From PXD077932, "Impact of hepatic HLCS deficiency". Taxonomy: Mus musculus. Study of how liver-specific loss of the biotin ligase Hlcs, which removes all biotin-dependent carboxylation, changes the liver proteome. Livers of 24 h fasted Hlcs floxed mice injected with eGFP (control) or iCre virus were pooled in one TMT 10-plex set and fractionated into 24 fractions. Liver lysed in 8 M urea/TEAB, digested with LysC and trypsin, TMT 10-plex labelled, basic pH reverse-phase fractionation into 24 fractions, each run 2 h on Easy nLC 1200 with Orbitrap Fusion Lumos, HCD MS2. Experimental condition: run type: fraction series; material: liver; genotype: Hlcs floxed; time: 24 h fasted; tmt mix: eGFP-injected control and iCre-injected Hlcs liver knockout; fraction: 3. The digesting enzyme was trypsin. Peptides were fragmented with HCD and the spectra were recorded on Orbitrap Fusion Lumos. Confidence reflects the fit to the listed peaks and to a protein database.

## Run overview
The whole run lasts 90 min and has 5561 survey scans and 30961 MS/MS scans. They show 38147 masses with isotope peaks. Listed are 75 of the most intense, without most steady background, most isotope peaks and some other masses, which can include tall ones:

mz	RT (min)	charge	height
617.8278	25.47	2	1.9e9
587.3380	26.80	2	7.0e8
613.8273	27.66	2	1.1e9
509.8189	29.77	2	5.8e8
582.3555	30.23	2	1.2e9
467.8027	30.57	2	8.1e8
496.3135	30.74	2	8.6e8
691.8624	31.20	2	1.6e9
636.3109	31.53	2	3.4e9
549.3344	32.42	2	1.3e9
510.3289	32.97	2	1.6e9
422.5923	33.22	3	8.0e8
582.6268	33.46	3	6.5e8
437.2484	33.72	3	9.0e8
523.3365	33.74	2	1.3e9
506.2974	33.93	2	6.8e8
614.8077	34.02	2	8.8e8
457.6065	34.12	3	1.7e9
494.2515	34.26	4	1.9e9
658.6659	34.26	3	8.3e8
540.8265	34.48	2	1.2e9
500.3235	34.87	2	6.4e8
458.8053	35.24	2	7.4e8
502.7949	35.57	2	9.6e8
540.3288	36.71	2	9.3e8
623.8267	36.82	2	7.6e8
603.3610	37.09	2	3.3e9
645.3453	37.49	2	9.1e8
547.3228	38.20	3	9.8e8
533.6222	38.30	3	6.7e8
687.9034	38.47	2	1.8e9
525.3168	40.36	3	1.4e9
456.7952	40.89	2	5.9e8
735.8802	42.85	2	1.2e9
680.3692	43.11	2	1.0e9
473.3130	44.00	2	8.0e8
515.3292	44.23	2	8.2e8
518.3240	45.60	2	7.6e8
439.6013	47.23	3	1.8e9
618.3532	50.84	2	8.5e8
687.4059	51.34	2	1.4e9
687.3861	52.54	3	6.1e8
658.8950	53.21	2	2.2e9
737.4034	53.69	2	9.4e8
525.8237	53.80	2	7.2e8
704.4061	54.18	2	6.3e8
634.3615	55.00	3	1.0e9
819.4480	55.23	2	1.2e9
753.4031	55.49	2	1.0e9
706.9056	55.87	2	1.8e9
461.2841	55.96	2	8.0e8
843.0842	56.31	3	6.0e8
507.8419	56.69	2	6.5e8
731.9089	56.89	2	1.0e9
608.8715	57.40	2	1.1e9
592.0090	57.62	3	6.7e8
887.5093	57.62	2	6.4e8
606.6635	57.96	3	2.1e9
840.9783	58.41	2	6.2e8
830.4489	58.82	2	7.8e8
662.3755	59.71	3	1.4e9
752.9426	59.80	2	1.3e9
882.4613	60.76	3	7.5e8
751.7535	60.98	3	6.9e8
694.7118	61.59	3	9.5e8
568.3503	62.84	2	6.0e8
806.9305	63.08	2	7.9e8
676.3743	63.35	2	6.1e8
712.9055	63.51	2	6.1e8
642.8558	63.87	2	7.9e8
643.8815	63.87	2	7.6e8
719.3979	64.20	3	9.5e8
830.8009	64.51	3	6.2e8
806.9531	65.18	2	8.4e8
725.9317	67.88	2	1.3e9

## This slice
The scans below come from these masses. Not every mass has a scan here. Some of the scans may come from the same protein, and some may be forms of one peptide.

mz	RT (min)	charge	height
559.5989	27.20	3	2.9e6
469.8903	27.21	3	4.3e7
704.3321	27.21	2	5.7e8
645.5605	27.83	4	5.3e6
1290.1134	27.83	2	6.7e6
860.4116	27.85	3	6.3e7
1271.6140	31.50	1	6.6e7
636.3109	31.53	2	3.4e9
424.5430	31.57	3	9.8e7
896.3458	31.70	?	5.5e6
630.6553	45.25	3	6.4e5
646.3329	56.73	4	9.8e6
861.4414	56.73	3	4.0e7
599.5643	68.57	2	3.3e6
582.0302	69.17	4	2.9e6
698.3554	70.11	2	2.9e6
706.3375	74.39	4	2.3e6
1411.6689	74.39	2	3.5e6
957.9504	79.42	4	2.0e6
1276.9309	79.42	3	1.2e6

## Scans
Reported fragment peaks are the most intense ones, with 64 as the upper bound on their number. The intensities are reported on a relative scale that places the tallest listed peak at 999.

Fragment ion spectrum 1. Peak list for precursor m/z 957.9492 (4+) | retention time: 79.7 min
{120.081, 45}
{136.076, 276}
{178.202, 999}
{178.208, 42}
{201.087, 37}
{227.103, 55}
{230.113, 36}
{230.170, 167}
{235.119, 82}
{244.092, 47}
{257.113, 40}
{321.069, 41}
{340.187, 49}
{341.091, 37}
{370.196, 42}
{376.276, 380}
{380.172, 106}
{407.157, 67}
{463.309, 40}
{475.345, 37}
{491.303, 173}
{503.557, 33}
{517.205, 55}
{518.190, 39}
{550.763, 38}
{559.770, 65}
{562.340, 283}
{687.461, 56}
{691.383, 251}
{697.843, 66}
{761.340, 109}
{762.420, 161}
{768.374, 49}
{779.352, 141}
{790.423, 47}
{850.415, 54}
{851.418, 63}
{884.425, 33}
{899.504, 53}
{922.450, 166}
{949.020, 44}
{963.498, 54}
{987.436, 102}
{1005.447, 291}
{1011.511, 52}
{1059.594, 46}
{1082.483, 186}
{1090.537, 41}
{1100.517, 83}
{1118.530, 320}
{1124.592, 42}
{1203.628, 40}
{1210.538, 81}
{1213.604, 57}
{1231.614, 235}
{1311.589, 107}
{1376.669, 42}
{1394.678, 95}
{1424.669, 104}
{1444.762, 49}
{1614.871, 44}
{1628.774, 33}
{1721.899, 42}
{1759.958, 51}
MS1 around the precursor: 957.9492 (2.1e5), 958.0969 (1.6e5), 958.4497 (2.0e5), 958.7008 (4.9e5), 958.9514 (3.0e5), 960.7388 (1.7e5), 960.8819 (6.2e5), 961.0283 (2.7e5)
Possible peptides:
- HPYFYAPELLYYAEQYNEILTQC(+57.02)C(+57.02)AEADK(+229.16) (confidence 99%)
Annotation:
m/z 120.08: imm. F
m/z 136.08: imm. Y
m/z 201.09: internal-AE
m/z 227.10: internal-PE
m/z 230.11: internal-TQ
m/z 230.17: whole tag
m/z 235.12: b(2)
m/z 244.09: internal-NE
m/z 321.07: internal-C(+57.02)C(+57.02)
m/z 340.19: internal-PEL
m/z 376.28: y(1)
m/z 380.17: b(3)-H2O
m/z 407.16: internal-YNE
m/z 491.30: y(2)
m/z 550.76: b(9)-H2O++
m/z 559.77: b(9)++
m/z 562.34: y(3)
m/z 691.38: y(4)
m/z 697.84: b(11)++
m/z 761.34: b(6)-H2O
m/z 762.42: y(5)
m/z 779.35: b(6)
m/z 922.45: y(6)
m/z 987.44: b(8)-H2O
m/z 1005.45: b(8)
m/z 1082.48: y(7)
m/z 1090.54: a(9)
m/z 1100.52: b(9)-H2O
m/z 1118.53: b(9)
m/z 1203.63: a(10)
m/z 1210.54: y(8)
m/z 1213.60: b(10)-H2O
m/z 1231.61: b(10)
m/z 1311.59: y(9)
m/z 1376.67: b(11)-H2O
m/z 1394.68: b(11)
m/z 1424.67: y(10)
m/z 1628.77: b(13)

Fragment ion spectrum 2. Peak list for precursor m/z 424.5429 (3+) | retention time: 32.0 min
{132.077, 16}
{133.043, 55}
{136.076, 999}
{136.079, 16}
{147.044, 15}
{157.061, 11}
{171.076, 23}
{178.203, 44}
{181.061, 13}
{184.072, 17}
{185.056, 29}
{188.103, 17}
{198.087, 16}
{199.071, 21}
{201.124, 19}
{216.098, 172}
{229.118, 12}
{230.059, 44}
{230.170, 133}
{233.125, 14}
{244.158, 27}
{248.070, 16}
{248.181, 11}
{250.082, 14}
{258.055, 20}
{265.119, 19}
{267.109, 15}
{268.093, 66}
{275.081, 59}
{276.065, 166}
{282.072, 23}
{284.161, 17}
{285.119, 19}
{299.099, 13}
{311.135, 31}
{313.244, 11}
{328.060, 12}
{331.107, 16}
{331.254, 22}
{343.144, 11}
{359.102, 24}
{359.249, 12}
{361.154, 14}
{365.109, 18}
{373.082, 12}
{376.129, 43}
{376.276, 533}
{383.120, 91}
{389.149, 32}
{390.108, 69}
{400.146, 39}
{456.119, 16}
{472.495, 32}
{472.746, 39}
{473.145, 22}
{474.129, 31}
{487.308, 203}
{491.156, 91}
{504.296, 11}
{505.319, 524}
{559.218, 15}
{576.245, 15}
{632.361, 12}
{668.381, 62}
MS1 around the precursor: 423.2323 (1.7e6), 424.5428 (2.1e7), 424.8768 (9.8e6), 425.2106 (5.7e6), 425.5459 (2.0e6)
Possible peptides:
- TNC(+57.02)DLYEK(+229.16) (confidence 99%)
Annotation:
m/z 133.04: imm. C(cam)
m/z 136.08: imm. Y
m/z 188.10: a(2)
m/z 198.09: b(2)-H2O
m/z 199.07: b(2)-NH3
m/z 201.12: internal-DL-CO
m/z 216.10: b(2)
m/z 229.12: internal-DL
m/z 230.17: whole tag
m/z 244.16: y(2)-H2O++
m/z 248.07: internal-C(+57.02)D-CO
m/z 275.08: internal-NC(+57.02)
m/z 276.07: internal-C(+57.02)D
m/z 359.10: b(3)-NH3
m/z 359.25: y(1)-NH3
m/z 376.13: b(3)
m/z 376.28: y(1)
m/z 389.15: internal-C(+57.02)DL
m/z 390.11: internal-NC(+57.02)D
m/z 473.15: b(4)-H2O
m/z 474.13: b(4)-NH3
m/z 487.31: y(2)-H2O
m/z 491.16: b(4)
m/z 505.32: y(2)
m/z 668.38: y(3)

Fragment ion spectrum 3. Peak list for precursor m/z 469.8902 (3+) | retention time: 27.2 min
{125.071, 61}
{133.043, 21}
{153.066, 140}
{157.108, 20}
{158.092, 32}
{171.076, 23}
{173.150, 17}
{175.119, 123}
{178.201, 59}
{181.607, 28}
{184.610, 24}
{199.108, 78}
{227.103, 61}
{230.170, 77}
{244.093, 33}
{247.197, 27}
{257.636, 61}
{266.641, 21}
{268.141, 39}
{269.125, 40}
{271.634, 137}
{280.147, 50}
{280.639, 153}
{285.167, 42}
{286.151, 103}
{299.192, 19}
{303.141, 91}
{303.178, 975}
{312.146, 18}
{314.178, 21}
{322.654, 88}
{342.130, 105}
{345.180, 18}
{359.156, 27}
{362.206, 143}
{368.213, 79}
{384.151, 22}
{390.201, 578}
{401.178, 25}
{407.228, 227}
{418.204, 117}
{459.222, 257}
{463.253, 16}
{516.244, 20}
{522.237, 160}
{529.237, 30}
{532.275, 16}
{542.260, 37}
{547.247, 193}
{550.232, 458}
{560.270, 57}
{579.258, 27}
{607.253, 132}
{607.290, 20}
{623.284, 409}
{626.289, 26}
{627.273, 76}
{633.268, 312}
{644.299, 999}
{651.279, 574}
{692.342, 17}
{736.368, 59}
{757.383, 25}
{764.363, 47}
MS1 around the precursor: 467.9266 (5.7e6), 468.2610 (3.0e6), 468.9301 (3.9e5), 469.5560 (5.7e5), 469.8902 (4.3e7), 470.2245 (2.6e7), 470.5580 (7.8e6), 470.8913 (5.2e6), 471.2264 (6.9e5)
Possible peptides:
- (+229.16)-C(+57.02)C(+57.02)TLPEDQR (confidence 99%)
Annotation:
m/z 133.04: imm. C(cam)
m/z 157.11: y(1)-H2O
m/z 158.09: y(1)-NH3
m/z 175.12: y(1)
m/z 199.11: internal-PE-CO
m/z 227.10: internal-PE
m/z 230.17: whole tag
m/z 244.09: internal-DQ
m/z 285.17: y(2)-H2O
m/z 286.15: y(2)-NH3
m/z 303.18: y(2)
m/z 322.65: y(5)++
m/z 342.13: internal-PED
m/z 362.21: a(1)
m/z 390.20: b(1)
m/z 401.18: y(3)-NH3
m/z 418.20: y(3)
m/z 522.24: a(2)
m/z 529.24: y(4)-H2O
m/z 547.25: y(4)
m/z 550.23: b(2)
m/z 623.28: a(3)
m/z 626.29: y(5)-H2O
m/z 627.27: y(5)-NH3
m/z 633.27: b(3)-H2O
m/z 644.30: y(5)
m/z 651.28: b(3)
m/z 736.37: a(4)
m/z 757.38: y(6)
m/z 764.36: b(4)

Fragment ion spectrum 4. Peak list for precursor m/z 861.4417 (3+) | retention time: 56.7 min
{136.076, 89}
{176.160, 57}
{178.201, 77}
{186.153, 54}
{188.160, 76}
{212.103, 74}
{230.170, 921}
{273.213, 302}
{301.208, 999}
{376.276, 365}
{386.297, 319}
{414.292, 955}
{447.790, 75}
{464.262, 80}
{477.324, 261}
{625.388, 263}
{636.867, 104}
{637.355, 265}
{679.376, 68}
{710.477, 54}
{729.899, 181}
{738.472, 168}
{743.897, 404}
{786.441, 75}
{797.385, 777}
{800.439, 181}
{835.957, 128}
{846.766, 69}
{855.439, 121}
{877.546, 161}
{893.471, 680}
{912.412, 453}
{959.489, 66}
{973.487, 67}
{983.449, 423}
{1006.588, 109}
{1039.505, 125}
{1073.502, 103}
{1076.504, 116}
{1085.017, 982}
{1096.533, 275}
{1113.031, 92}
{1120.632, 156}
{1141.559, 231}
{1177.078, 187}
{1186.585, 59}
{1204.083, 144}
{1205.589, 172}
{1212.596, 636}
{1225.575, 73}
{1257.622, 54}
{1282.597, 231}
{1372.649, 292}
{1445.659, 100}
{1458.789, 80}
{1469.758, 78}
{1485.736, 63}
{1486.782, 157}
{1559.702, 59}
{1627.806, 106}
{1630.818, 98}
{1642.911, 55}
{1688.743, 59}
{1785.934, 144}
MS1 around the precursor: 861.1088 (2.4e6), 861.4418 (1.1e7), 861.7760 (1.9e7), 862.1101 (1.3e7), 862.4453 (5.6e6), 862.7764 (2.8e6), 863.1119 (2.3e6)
Possible peptides:
- (+229.16)-AIPNLRENYGELADC(+57.02)C(+57.02)TK(+229.16) (confidence 99%)
Annotation:
m/z 136.08: imm. Y
m/z 212.10: internal-PN
m/z 230.17: whole tag
m/z 273.21: a(1)
m/z 301.21: b(1)
m/z 376.28: y(1)
m/z 386.30: a(2)
m/z 414.29: b(2)
m/z 447.79: b(6)++
m/z 477.32: y(2)
m/z 625.39: b(4)
m/z 637.36: y(3)
m/z 679.38: b(10)++
m/z 710.48: a(5)
m/z 738.47: b(5)
m/z 743.90: b(11)++
m/z 797.39: y(4)
m/z 800.44: b(12)++
m/z 835.96: b(13)++
m/z 855.44: prec-H2O+++
m/z 877.55: b(6)-NH3
m/z 893.47: b(14)++
m/z 912.41: y(5)
m/z 973.49: b(15)++
m/z 983.45: y(6)
m/z 1006.59: b(7)-NH3
m/z 1076.50: y(16)-NH3++
m/z 1085.02: y(16)++
m/z 1096.53: y(7)
m/z 1120.63: b(8)-NH3
m/z 1141.56: y(17)++
m/z 1225.58: y(8)
m/z 1282.60: y(9)
m/z 1445.66: y(10)
m/z 1458.79: a(11)
m/z 1469.76: b(11)-NH3
m/z 1486.78: b(11)
m/z 1559.70: y(11)
m/z 1688.74: y(12)
m/z 1785.93: b(14)

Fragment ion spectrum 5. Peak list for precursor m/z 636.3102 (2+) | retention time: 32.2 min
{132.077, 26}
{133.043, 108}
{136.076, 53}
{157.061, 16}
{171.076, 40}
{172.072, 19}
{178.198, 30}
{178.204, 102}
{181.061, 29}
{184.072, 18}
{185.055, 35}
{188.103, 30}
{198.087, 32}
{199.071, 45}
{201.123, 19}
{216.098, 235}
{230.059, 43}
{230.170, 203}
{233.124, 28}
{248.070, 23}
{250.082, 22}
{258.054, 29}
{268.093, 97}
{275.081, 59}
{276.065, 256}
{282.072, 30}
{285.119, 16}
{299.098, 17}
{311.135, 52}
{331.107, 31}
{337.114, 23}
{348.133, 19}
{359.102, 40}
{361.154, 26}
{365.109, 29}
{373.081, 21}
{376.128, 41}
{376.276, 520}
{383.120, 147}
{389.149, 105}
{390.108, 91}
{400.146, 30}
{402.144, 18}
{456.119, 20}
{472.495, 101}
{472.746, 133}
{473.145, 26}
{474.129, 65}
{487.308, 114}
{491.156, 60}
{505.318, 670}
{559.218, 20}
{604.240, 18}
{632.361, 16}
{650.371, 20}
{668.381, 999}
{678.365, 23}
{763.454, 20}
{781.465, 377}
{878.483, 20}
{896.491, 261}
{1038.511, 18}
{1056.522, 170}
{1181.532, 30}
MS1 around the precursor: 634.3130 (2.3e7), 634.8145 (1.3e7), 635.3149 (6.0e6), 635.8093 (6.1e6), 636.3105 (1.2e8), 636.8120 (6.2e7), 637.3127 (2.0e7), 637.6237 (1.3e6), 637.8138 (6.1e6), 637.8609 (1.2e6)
The same neutral mass as scan 2, at another charge and at about the same time. The peaks in common include scan 2's b(2), b(3), b(4), y(1), y(2) and y(3).
Possible peptides:
- TNC(+57.02)DLYEK(+229.16) (confidence 99%)
Annotation:
m/z 133.04: imm. C(cam)
m/z 136.08: imm. Y
m/z 188.10: a(2)
m/z 198.09: b(2)-H2O
m/z 199.07: b(2)-NH3
m/z 216.10: b(2)
m/z 230.17: whole tag
m/z 248.07: internal-C(+57.02)D-CO
m/z 275.08: internal-NC(+57.02)
m/z 276.07: internal-C(+57.02)D
m/z 348.13: a(3)
m/z 359.10: b(3)-NH3
m/z 376.13: b(3)
m/z 376.28: y(1)
m/z 389.15: internal-C(+57.02)DL
m/z 390.11: internal-NC(+57.02)D
m/z 473.15: b(4)-H2O
m/z 474.13: b(4)-NH3
m/z 487.31: y(2)-H2O
m/z 491.16: b(4)
m/z 505.32: y(2)
m/z 604.24: b(5)
m/z 650.37: y(3)-H2O
m/z 668.38: y(3)
m/z 763.45: y(4)-H2O
m/z 781.47: y(4)
m/z 878.48: y(5)-H2O
m/z 896.49: y(5)
m/z 1038.51: y(6)-H2O
m/z 1056.52: y(6)

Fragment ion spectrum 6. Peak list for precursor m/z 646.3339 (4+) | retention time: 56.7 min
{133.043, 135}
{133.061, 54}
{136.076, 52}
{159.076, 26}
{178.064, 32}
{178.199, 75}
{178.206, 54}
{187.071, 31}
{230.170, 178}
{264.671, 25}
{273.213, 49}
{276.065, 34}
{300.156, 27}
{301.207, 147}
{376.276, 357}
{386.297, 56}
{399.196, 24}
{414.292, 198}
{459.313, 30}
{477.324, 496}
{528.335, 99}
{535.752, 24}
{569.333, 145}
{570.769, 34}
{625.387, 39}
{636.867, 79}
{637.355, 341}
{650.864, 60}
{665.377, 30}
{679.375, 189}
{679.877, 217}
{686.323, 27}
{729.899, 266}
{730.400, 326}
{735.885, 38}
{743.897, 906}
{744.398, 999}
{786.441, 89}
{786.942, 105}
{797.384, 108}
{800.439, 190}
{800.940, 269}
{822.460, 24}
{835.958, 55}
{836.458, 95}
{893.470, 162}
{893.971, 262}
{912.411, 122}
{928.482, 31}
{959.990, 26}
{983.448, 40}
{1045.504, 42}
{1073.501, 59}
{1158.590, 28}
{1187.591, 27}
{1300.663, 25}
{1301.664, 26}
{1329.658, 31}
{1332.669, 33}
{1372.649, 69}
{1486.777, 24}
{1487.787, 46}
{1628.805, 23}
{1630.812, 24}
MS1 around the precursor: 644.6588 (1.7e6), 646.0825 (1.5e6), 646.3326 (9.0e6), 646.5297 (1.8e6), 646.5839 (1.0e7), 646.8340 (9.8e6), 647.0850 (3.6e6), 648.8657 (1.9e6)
Same neutral mass as scan 4, at another charge and at about the same time. The peaks in common include scan 4's b(13)++, b(14)++, y(1), y(2), y(3), y(4), y(5) and y(6).
Possible peptides:
- (+229.16)-AIPNLRENYGELADC(+57.02)C(+57.02)TK(+229.16) (confidence 98%)
Annotation:
m/z 133.04: imm. C(cam)
m/z 136.08: imm. Y
m/z 159.08: internal-GE-CO
m/z 187.07: internal-GE
m/z 230.17: whole tag
m/z 273.21: a(1)
m/z 276.07: internal-DC(+57.02)
m/z 300.16: internal-GEL
m/z 301.21: b(1)
m/z 376.28: y(1)
m/z 386.30: a(2)
m/z 399.20: y(4)++
m/z 414.29: b(2)
m/z 459.31: y(2)-H2O
m/z 477.32: y(2)
m/z 569.33: b(8)++
m/z 625.39: b(4)
m/z 637.36: y(3)
m/z 650.86: b(9)++
m/z 679.38: b(10)++
m/z 679.88: b(10)++ 13C
m/z 743.90: b(11)++
m/z 744.40: b(11)++ 13C
m/z 797.38: y(4)
m/z 800.44: b(12)++
m/z 800.94: b(12)++ 13C
m/z 835.96: b(13)++
m/z 836.46: b(13)++ 13C
m/z 893.47: b(14)++
m/z 893.97: b(14)++ 13C
m/z 912.41: y(5)
m/z 983.45: y(6)
m/z 1486.78: b(11)

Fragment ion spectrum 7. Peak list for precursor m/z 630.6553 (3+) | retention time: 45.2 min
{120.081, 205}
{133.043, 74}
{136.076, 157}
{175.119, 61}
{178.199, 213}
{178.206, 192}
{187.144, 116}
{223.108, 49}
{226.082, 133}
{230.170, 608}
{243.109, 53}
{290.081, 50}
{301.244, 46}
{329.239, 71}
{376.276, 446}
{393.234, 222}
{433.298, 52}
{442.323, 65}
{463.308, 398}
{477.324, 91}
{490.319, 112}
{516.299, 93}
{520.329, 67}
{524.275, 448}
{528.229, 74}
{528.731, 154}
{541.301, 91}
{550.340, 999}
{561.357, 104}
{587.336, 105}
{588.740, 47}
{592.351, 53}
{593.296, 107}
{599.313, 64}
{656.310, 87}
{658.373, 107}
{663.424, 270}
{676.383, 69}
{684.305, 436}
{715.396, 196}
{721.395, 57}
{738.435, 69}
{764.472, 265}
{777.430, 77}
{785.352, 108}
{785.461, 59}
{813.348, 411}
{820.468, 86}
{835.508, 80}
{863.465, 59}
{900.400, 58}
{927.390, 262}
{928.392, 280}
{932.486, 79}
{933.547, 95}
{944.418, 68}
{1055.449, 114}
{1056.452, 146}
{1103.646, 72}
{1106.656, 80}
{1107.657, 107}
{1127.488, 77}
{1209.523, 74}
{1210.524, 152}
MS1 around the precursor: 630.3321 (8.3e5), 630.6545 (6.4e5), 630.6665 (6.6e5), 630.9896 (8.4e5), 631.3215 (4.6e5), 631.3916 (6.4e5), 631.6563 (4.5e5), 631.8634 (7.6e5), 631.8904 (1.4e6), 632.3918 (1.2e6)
Possible peptides:
- (+229.16)-YMC(+57.02)ENQATISSK(+229.16) (confidence 99%)
Annotation:
m/z 133.04: imm. C(cam)
m/z 136.08: imm. Y
m/z 230.17: whole tag
m/z 243.11: internal-NQ
m/z 290.08: internal-C(+57.02)E
m/z 376.28: y(1)
m/z 393.23: b(1)
m/z 463.31: y(2)
m/z 524.28: b(2)
m/z 550.34: y(3)
m/z 656.31: a(3)
m/z 663.42: y(4)
m/z 684.31: b(3)
m/z 764.47: y(5)
m/z 785.35: a(4)
m/z 813.35: b(4)
m/z 835.51: y(6)
m/z 927.39: b(5)
m/z 928.39: b(5) 13C
m/z 1055.45: b(6)
m/z 1056.45: b(6) 13C
m/z 1209.52: b(8)-H2O
Further peaks fit a co-eluting peptide: (+229.16)-TGQAAGFSYTDANK(+229.16)/3 at m/z 630.33, with y(2) 490.32, b(3) 516.30, y(3) 561.36, b(4) 587.34, b(5) 658.37, y(4) 676.38, b(6) 715.40, y(5) 777.43

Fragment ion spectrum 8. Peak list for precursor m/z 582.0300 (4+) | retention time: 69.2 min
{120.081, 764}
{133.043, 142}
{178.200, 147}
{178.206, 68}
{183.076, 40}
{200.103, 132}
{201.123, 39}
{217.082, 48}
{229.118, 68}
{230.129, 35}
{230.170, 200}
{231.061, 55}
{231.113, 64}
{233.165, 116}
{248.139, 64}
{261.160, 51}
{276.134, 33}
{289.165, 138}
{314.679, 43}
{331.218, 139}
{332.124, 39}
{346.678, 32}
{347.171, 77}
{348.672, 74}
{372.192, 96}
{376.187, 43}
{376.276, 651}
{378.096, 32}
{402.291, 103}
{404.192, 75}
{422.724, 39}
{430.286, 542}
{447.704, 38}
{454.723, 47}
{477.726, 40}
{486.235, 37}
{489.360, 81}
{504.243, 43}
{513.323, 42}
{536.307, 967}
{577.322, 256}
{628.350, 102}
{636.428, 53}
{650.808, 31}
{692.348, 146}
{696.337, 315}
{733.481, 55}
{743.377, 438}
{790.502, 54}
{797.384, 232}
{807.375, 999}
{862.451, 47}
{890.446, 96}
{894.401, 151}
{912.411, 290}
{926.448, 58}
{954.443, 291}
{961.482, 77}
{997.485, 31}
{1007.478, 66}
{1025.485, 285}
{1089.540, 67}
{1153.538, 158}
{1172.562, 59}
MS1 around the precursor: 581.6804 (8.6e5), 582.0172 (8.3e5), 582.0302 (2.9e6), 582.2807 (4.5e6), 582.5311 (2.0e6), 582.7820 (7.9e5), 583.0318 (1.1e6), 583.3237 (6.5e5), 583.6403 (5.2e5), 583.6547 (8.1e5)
Possible peptides:
- (+229.16)-TVM(+15.99)DDFAQFLDTC(+57.02)C(+57.02)K(+229.16) (confidence 99%)
Annotation:
m/z 120.08: imm. F
m/z 133.04: imm. C(cam)
m/z 200.10: internal-AQ
m/z 201.12: internal-LD-CO
m/z 217.08: internal-DT
m/z 229.12: internal-LD
m/z 230.17: whole tag
m/z 231.06: internal-DD
m/z 233.17: internal-FL-CO
m/z 248.14: internal-QF-CO
m/z 261.16: internal-FL
m/z 276.13: internal-QF
m/z 331.22: b(1)
m/z 347.17: internal-FAQ
m/z 348.67: y(3)++
m/z 376.19: internal-FLD
m/z 376.28: y(1)
m/z 378.10: internal-M(+15.99)DD
m/z 402.29: a(2)
m/z 430.29: b(2)
m/z 447.70: y(5)-H2O++
m/z 504.24: y(6)-H2O++
m/z 513.32: b(3)-CH4SO
m/z 536.31: y(2)
m/z 577.32: b(3)
m/z 628.35: b(4)-CH4SO
m/z 650.81: y(8)++
m/z 692.35: b(4)
m/z 696.34: y(3)
m/z 743.38: b(5)-CH4SO
m/z 797.38: y(4)
m/z 807.38: b(5)
m/z 890.45: b(6)-CH4SO
m/z 894.40: y(5)-H2O
m/z 912.41: y(5)
m/z 926.45: a(6)
m/z 954.44: b(6)
m/z 961.48: b(7)-CH4SO
m/z 997.49: a(7)
m/z 1007.48: b(7)-H2O
m/z 1025.49: b(7)
m/z 1089.54: b(8)-CH4SO
m/z 1153.54: b(8)
m/z 1172.56: y(7)

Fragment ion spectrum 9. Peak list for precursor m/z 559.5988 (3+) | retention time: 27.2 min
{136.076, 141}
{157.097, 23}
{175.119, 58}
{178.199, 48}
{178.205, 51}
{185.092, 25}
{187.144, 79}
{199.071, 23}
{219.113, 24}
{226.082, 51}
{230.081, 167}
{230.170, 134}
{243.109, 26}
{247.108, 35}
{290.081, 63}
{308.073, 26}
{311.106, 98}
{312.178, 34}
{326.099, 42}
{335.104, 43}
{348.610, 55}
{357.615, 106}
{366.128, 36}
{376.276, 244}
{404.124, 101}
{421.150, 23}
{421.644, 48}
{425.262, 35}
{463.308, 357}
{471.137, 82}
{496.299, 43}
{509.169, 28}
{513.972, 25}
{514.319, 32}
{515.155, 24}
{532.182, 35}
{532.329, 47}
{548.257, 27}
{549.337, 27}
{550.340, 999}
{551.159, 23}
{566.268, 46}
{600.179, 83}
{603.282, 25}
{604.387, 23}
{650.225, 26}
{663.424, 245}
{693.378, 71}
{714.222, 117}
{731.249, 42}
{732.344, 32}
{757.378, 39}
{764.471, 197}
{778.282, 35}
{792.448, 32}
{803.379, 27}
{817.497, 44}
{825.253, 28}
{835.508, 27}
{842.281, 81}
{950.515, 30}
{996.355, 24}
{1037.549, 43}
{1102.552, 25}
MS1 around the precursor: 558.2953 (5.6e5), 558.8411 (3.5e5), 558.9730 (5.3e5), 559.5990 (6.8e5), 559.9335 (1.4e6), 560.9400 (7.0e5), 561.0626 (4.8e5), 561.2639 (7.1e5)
Against scan 7, this peptide measures about 213.17 Da lighter. The peaks in common include that scan's y(1), y(2), y(3), y(4), y(5) and y(6). Shifted by that mass: that scan's b(2) to 311.11, b(3) to 471.14, b(4) to 600.18, b(5) to 714.22, b(6) to 842.28.
Possible peptides:
- YM(+15.99)C(+57.02)ENQATISSK(+229.16) (confidence 99%)
Annotation:
m/z 136.08: imm. Y
m/z 230.17: whole tag
m/z 243.11: internal-NQ
m/z 247.11: b(2)-CH4SO
m/z 290.08: internal-C(+57.02)E
m/z 308.07: internal-M(+15.99)C(+57.02)
m/z 311.11: b(2)
m/z 376.28: y(1)
m/z 404.12: internal-C(+57.02)EN
m/z 463.31: y(2)
m/z 471.14: b(3)
m/z 532.18: internal-C(+57.02)ENQ
m/z 532.33: y(3)-H2O
m/z 550.34: y(3)
m/z 551.16: internal-M(+15.99)C(+57.02)EN
m/z 600.18: b(4)
m/z 650.23: b(5)-CH4SO
m/z 663.42: y(4)
m/z 714.22: b(5)
m/z 764.47: y(5)
m/z 778.28: b(6)-CH4SO
m/z 817.50: y(6)-H2O
m/z 825.25: b(6)-NH3
m/z 835.51: y(6)
m/z 842.28: b(6)
m/z 996.36: b(8)-H2O

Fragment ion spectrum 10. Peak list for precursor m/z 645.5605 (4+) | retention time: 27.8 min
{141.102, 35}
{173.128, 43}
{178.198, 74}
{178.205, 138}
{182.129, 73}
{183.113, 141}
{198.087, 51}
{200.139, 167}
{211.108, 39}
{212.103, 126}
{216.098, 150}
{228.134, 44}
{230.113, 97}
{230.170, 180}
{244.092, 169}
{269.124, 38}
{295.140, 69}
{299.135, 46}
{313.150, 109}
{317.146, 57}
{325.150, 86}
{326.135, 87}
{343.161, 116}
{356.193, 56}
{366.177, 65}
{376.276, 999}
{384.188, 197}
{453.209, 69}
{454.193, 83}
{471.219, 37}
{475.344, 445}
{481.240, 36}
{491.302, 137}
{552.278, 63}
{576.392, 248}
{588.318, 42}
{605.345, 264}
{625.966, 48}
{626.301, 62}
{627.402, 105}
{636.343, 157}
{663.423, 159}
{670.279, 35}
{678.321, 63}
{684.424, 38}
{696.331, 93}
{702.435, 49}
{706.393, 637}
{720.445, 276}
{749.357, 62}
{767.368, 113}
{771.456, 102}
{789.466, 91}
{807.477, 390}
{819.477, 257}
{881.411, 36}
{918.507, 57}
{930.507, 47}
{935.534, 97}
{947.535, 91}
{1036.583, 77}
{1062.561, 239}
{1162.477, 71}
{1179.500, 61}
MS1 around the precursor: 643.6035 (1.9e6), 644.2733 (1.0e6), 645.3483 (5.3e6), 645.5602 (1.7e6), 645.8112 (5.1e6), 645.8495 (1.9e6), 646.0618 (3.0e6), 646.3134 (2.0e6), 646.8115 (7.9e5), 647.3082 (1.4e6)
Possible peptides:
- APNTPASGANGDGSMSQTQSGSTVK(+229.16) (confidence 99%)
Annotation:
m/z 141.10: a(2)
m/z 198.09: internal-NT-H2O
m/z 212.10: internal-PN
m/z 216.10: internal-NT
m/z 230.11: internal-QT
m/z 230.17: whole tag
m/z 295.14: internal-PNT-H2O
m/z 299.14: internal-SQT-H2O
m/z 313.15: internal-PNT
m/z 317.15: internal-SQT
m/z 356.19: a(4)
m/z 366.18: b(4)-H2O
m/z 376.28: y(1)
m/z 384.19: b(4)
m/z 475.34: y(2)
m/z 481.24: b(5)
m/z 552.28: b(6)
m/z 576.39: y(3)
m/z 663.42: y(4)
m/z 678.32: b(8)-H2O
m/z 696.33: b(8)
m/z 702.44: y(5)-H2O
m/z 720.45: y(5)
m/z 749.36: b(9)-H2O
m/z 767.37: b(9)
m/z 789.47: y(6)-H2O
m/z 807.48: y(6)
m/z 881.41: b(10)
m/z 918.51: y(7)-NH3
m/z 935.53: y(7)
m/z 1036.58: y(8)
m/z 1179.50: b(14)-H2O

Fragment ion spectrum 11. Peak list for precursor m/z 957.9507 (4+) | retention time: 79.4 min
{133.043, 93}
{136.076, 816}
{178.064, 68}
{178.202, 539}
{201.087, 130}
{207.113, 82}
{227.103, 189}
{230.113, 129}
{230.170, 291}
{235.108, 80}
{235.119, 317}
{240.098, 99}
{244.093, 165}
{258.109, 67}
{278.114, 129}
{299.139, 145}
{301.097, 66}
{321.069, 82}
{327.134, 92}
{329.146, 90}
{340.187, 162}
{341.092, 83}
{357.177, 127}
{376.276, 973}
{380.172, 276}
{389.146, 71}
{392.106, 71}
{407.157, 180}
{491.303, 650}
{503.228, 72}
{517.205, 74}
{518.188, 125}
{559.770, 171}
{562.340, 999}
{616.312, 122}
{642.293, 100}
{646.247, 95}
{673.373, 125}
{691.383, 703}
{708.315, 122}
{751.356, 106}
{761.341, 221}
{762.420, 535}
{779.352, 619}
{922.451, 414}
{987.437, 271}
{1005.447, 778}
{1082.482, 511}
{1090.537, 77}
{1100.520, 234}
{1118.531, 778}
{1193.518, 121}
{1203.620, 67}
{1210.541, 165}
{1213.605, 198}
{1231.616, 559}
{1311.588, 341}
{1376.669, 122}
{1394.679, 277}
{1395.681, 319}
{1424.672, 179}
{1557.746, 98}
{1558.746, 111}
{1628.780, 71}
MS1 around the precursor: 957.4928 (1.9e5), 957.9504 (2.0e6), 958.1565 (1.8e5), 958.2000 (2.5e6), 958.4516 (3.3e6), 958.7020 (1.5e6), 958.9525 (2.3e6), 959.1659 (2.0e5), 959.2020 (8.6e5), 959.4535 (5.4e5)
The same precursor as scan 1 and at about the same time. The peaks in common include that scan's y(3), y(4), y(5), y(6), y(7), y(8), y(9) and y(10).
Possible peptides:
- HPYFYAPELLYYAEQYNEILTQC(+57.02)C(+57.02)AEADK(+229.16) (confidence 99%)
Annotation:
m/z 133.04: imm. C(cam)
m/z 136.08: imm. Y
m/z 201.09: internal-AE
m/z 207.11: internal-YA-CO
m/z 227.10: internal-PE
m/z 230.11: internal-TQ
m/z 230.17: whole tag
m/z 235.11: internal-YA
m/z 235.12: b(2)
m/z 240.10: internal-EQ-H2O
m/z 244.09: internal-NE
m/z 258.11: internal-EQ
m/z 278.11: internal-YN
m/z 299.14: internal-YY-CO
m/z 321.07: internal-C(+57.02)C(+57.02)
m/z 327.13: internal-YY
m/z 329.15: internal-AEQ
m/z 340.19: internal-PEL
m/z 357.18: internal-NEI
m/z 376.28: y(1)
m/z 380.17: b(3)-H2O
m/z 389.15: internal-YNE-H2O
m/z 392.11: internal-C(+57.02)C(+57.02)A
m/z 407.16: internal-YNE
m/z 491.30: y(2)
m/z 503.23: b(8)++
m/z 559.77: b(9)++
m/z 562.34: y(3)
m/z 616.31: b(10)++
m/z 642.29: internal-PYFYA
m/z 673.37: y(4)-H2O
m/z 691.38: y(4)
m/z 708.32: b(5)
m/z 751.36: a(6)
m/z 761.34: b(6)-H2O
m/z 762.42: y(5)
m/z 779.35: b(6)
m/z 922.45: y(6)
m/z 987.44: b(8)-H2O
m/z 1005.45: b(8)
m/z 1082.48: y(7)
m/z 1090.54: a(9)
m/z 1100.52: b(9)-H2O
m/z 1118.53: b(9)
m/z 1193.52: y(8)-NH3
m/z 1203.62: a(10)
m/z 1210.54: y(8)
m/z 1213.61: b(10)-H2O
m/z 1231.62: b(10)
m/z 1311.59: y(9)
m/z 1376.67: b(11)-H2O
m/z 1394.68: b(11)
m/z 1395.68: b(11) 13C
m/z 1424.67: y(10)
m/z 1557.75: b(12)
m/z 1558.75: b(12) 13C
m/z 1628.78: b(13)

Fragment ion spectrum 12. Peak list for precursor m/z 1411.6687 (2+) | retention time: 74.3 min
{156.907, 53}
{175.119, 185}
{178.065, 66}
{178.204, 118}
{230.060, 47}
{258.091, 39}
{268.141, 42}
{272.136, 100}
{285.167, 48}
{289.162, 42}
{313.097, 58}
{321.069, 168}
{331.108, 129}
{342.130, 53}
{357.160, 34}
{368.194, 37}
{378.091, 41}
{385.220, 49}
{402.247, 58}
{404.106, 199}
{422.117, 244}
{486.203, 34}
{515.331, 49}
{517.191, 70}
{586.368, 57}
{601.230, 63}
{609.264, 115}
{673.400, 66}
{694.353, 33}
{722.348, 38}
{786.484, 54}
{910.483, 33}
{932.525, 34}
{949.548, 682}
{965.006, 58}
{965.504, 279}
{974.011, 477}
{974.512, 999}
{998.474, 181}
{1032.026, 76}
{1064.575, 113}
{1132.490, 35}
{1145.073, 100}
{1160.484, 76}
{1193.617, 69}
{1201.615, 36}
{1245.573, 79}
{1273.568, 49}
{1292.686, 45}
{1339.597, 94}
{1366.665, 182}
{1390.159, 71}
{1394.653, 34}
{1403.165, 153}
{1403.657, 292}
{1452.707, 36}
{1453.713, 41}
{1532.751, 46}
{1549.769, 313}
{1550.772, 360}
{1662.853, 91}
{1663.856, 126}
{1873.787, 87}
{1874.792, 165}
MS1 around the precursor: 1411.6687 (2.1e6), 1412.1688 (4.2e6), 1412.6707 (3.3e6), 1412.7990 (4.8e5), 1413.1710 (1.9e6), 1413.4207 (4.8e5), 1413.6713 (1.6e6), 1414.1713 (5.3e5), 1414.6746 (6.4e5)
Possible peptides:
- C(+57.02)C(+57.02)TLPEDQRLPC(+57.02)VEDYLSAILNR (confidence 99%)
Annotation:
m/z 175.12: y(1)
m/z 258.09: internal-PC(+57.02)
m/z 272.14: y(2)-NH3
m/z 285.17: internal-QR
m/z 289.16: y(2)
m/z 321.07: b(2)
m/z 342.13: internal-PED
m/z 357.16: internal-PC(+57.02)V
m/z 385.22: y(3)-NH3
m/z 402.25: y(3)
m/z 404.11: b(3)-H2O
m/z 422.12: b(3)
m/z 486.20: internal-PC(+57.02)VE
m/z 515.33: y(4)
m/z 517.19: b(4)-H2O
m/z 586.37: y(5)
m/z 601.23: internal-PC(+57.02)VED
m/z 673.40: y(6)
m/z 786.48: y(7)
m/z 932.53: y(8)-NH3
m/z 949.55: y(8)
m/z 965.01: y(16)-H2O++
m/z 965.50: y(16)-NH3++
m/z 974.01: y(16)++
m/z 974.51: y(16)++ 13C
m/z 1064.58: y(9)
m/z 1132.49: a(9)
m/z 1160.48: b(9)
m/z 1193.62: y(10)
m/z 1245.57: a(10)
m/z 1273.57: b(10)
m/z 1292.69: y(11)
m/z 1403.17: prec-NH3++
m/z 1403.66: prec-NH3++ 13C
m/z 1452.71: y(12)
m/z 1453.71: y(12) 13C
m/z 1532.75: y(13)-NH3
m/z 1549.77: y(13)
m/z 1550.77: y(13) 13C
m/z 1662.85: y(14)
m/z 1663.86: y(14) 13C
m/z 1873.79: b(15)
m/z 1874.79: b(15) 13C

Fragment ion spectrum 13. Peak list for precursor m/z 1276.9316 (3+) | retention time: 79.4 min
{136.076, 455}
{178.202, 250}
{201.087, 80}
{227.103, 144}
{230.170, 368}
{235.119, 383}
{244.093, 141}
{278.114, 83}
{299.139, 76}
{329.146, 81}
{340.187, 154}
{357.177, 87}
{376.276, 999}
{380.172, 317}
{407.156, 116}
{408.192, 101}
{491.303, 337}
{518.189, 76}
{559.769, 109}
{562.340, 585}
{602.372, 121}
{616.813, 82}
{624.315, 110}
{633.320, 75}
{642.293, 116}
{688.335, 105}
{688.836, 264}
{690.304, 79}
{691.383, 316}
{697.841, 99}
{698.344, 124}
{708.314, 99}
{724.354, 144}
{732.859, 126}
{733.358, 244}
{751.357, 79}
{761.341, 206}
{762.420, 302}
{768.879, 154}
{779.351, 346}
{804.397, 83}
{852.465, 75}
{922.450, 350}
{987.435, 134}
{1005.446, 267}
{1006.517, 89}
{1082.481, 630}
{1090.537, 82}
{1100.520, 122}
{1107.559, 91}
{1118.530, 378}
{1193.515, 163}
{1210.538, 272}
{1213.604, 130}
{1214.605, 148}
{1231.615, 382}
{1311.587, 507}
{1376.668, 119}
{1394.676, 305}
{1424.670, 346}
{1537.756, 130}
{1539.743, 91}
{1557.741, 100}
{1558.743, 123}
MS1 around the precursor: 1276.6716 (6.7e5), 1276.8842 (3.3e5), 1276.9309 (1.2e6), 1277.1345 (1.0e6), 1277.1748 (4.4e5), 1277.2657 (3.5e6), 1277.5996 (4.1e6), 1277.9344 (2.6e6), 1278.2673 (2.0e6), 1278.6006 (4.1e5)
Same neutral mass as scan 11, at another charge and at about the same time. Shared peaks include scan 11's y(3), y(4), y(5), y(6), y(7), y(8), y(9) and y(10).
Possible peptides:
- HPYFYAPELLYYAEQYNEILTQC(+57.02)C(+57.02)AEADK(+229.16) (confidence 99%)
Annotation:
m/z 136.08: imm. Y
m/z 201.09: internal-AE
m/z 227.10: internal-PE
m/z 230.17: whole tag
m/z 235.12: b(2)
m/z 244.09: internal-NE
m/z 278.11: internal-YN
m/z 329.15: internal-AEQ
m/z 340.19: internal-PEL
m/z 357.18: internal-NEI
m/z 376.28: y(1)
m/z 380.17: b(3)-H2O
m/z 407.16: internal-YNE
m/z 408.19: internal-PYF
m/z 491.30: y(2)
m/z 559.77: b(9)++
m/z 562.34: y(3)
m/z 642.29: internal-PYFYA
m/z 688.84: b(11)-H2O++
m/z 690.30: b(5)-H2O
m/z 691.38: y(4)
m/z 697.84: b(11)++
m/z 698.34: b(11)++ 13C
m/z 708.31: b(5)
m/z 751.36: a(6)
m/z 761.34: b(6)-H2O
m/z 762.42: y(5)
m/z 779.35: b(6)
m/z 922.45: y(6)
m/z 987.44: b(8)-H2O
m/z 1005.45: b(8)
m/z 1082.48: y(7)
m/z 1090.54: a(9)
m/z 1100.52: b(9)-H2O
m/z 1118.53: b(9)
m/z 1193.52: y(8)-NH3
m/z 1210.54: y(8)
m/z 1213.60: b(10)-H2O
m/z 1214.61: b(10)-H2O 13C
m/z 1231.62: b(10)
m/z 1311.59: y(9)
m/z 1376.67: b(11)-H2O
m/z 1394.68: b(11)
m/z 1424.67: y(10)
m/z 1537.76: y(11)
m/z 1539.74: b(12)-H2O
m/z 1557.74: b(12)
m/z 1558.74: b(12) 13C

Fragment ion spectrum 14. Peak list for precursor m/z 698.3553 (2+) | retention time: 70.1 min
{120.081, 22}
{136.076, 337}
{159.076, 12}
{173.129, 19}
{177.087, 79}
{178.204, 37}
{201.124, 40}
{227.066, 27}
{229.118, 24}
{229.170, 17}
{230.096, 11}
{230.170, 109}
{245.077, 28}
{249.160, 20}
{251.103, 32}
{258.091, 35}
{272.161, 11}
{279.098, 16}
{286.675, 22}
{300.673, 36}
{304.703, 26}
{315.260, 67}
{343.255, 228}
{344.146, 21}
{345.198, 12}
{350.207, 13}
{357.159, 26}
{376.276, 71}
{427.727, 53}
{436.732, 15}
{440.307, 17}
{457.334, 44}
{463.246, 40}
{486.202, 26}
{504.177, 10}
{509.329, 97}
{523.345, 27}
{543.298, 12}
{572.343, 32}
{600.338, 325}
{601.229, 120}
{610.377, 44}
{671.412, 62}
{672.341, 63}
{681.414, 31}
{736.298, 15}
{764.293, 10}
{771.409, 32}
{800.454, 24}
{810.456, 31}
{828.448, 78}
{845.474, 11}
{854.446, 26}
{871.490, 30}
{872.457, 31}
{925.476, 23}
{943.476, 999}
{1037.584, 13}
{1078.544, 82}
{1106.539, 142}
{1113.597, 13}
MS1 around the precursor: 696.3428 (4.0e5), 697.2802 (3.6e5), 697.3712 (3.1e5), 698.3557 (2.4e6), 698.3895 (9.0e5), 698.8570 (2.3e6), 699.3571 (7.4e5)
Possible peptides:
- (+229.16)-LPC(+57.02)VEDYLSA (confidence 99%)
Annotation:
m/z 136.08: imm. Y
m/z 159.08: y(2)-H2O
m/z 173.13: internal-LS-CO
m/z 177.09: y(2)
m/z 201.12: internal-LS
m/z 227.07: internal-ED-H2O
m/z 229.12: internal-VE
m/z 230.10: internal-PC(+57.02)-CO
m/z 230.17: whole tag
m/z 245.08: internal-ED
m/z 251.10: internal-DY-CO
m/z 258.09: internal-PC(+57.02)
m/z 272.16: y(3)-H2O
m/z 279.10: internal-DY
m/z 315.26: a(1)
m/z 343.26: b(1)
m/z 344.15: internal-VED
m/z 357.16: internal-PC(+57.02)V
m/z 440.31: b(2)
m/z 486.20: internal-PC(+57.02)VE
m/z 504.18: internal-C(+57.02)VED
m/z 572.34: a(3)
m/z 600.34: b(3)
m/z 601.23: internal-PC(+57.02)VED
m/z 764.29: internal-PC(+57.02)VEDY
m/z 800.45: a(5)
m/z 828.45: b(5)
m/z 943.48: b(6)
m/z 1078.54: a(7)
m/z 1106.54: b(7)

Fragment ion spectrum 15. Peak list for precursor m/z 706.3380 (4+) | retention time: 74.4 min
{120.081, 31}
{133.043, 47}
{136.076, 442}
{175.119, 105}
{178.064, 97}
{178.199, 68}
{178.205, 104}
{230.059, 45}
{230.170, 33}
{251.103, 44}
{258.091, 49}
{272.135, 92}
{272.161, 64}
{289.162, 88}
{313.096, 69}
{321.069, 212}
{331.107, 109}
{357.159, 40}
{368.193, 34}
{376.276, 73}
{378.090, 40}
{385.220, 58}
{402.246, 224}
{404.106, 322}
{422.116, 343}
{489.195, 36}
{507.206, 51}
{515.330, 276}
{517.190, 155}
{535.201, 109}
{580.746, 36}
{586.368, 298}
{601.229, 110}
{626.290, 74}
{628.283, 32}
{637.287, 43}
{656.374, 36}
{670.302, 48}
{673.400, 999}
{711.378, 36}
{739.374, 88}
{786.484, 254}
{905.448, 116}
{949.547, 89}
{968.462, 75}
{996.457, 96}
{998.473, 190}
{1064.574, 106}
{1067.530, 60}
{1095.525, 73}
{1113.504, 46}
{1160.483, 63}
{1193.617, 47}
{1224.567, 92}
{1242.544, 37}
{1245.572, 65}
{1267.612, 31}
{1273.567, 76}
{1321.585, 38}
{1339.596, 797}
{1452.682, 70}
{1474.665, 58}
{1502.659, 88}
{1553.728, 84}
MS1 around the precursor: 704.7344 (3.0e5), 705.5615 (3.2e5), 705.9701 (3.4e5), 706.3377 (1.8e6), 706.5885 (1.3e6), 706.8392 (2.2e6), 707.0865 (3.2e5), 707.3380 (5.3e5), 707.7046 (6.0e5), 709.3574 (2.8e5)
Same neutral mass as scan 12, in a different charge state and at about the same time. Recurring here: that scan's y(3), y(4), y(5), y(6), y(7), y(8), y(9) and y(10).
Possible peptides:
- C(+57.02)C(+57.02)TLPEDQRLPC(+57.02)VEDYLSAILNR (confidence 99%)
Annotation:
m/z 133.04: a(1)
m/z 136.08: imm. Y
m/z 175.12: y(1)
m/z 258.09: internal-PC(+57.02)
m/z 272.14: y(2)-NH3
m/z 272.16: internal-LSA
m/z 289.16: y(2)
m/z 321.07: b(2)
m/z 357.16: internal-PC(+57.02)V
m/z 385.22: y(3)-NH3
m/z 402.25: y(3)
m/z 404.11: b(3)-H2O
m/z 422.12: b(3)
m/z 507.21: a(4)
m/z 515.33: y(4)
m/z 517.19: b(4)-H2O
m/z 535.20: b(4)
m/z 580.75: b(9)++
m/z 586.37: y(5)
m/z 601.23: internal-PC(+57.02)VED
m/z 626.29: internal-PEDQR
m/z 628.28: b(10)-H2O++
m/z 637.29: b(10)++
m/z 656.37: y(6)-NH3
m/z 673.40: y(6)
m/z 739.37: internal-PEDQRL
m/z 786.48: y(7)
m/z 949.55: y(8)
m/z 1064.57: y(9)
m/z 1160.48: b(9)
m/z 1193.62: y(10)
m/z 1245.57: a(10)
m/z 1273.57: b(10)

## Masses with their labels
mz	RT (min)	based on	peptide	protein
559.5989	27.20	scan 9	YM(+15.99)C(+57.02)ENQATISSK(+229.16)	Alb
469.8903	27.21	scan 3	(+229.16)-C(+57.02)C(+57.02)TLPEDQR	Alb
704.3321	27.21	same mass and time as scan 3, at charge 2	(+229.16)-C(+57.02)C(+57.02)TLPEDQR	Alb
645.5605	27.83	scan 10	APNTPASGANGDGSMSQTQSGSTVK(+229.16)	Protease 1 (P15636) of Achromobacter lyticus, a contaminant
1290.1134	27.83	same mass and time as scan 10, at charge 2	APNTPASGANGDGSMSQTQSGSTVK(+229.16)	Protease 1 (P15636) of Achromobacter lyticus, a contaminant
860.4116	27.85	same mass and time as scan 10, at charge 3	APNTPASGANGDGSMSQTQSGSTVK(+229.16)	Protease 1 (P15636) of Achromobacter lyticus, a contaminant
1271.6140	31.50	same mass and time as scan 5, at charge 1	TNC(+57.02)DLYEK(+229.16)	Alb
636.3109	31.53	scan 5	TNC(+57.02)DLYEK(+229.16)	Alb
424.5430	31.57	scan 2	TNC(+57.02)DLYEK(+229.16)	Alb
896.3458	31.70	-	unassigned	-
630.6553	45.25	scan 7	(+229.16)-YMC(+57.02)ENQATISSK(+229.16)	Alb
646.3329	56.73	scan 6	(+229.16)-AIPNLRENYGELADC(+57.02)C(+57.02)TK(+229.16)	Alb
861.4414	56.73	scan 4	(+229.16)-AIPNLRENYGELADC(+57.02)C(+57.02)TK(+229.16)	Alb
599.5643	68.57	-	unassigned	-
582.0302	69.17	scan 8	(+229.16)-TVM(+15.99)DDFAQFLDTC(+57.02)C(+57.02)K(+229.16)	Alb
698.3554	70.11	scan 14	(+229.16)-LPC(+57.02)VEDYLSA	Alb
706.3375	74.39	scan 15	C(+57.02)C(+57.02)TLPEDQRLPC(+57.02)VEDYLSAILNR	Alb
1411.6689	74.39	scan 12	C(+57.02)C(+57.02)TLPEDQRLPC(+57.02)VEDYLSAILNR	Alb
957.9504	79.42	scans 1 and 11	HPYFYAPELLYYAEQYNEILTQC(+57.02)C(+57.02)AEADK(+229.16)	Alb
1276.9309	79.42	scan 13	HPYFYAPELLYYAEQYNEILTQC(+57.02)C(+57.02)AEADK(+229.16)	Alb

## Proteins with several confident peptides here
- Scans 1, 2, 3, 4, 5, 6, 7, 8, 9, 11, 12, 13, 14 and 15: 8 peptides of Albumin (Alb, P07724). These scans cover residues 100-117, 170-198, 287-298, 414-421, 461-483 and 570-584 of its 608 residues.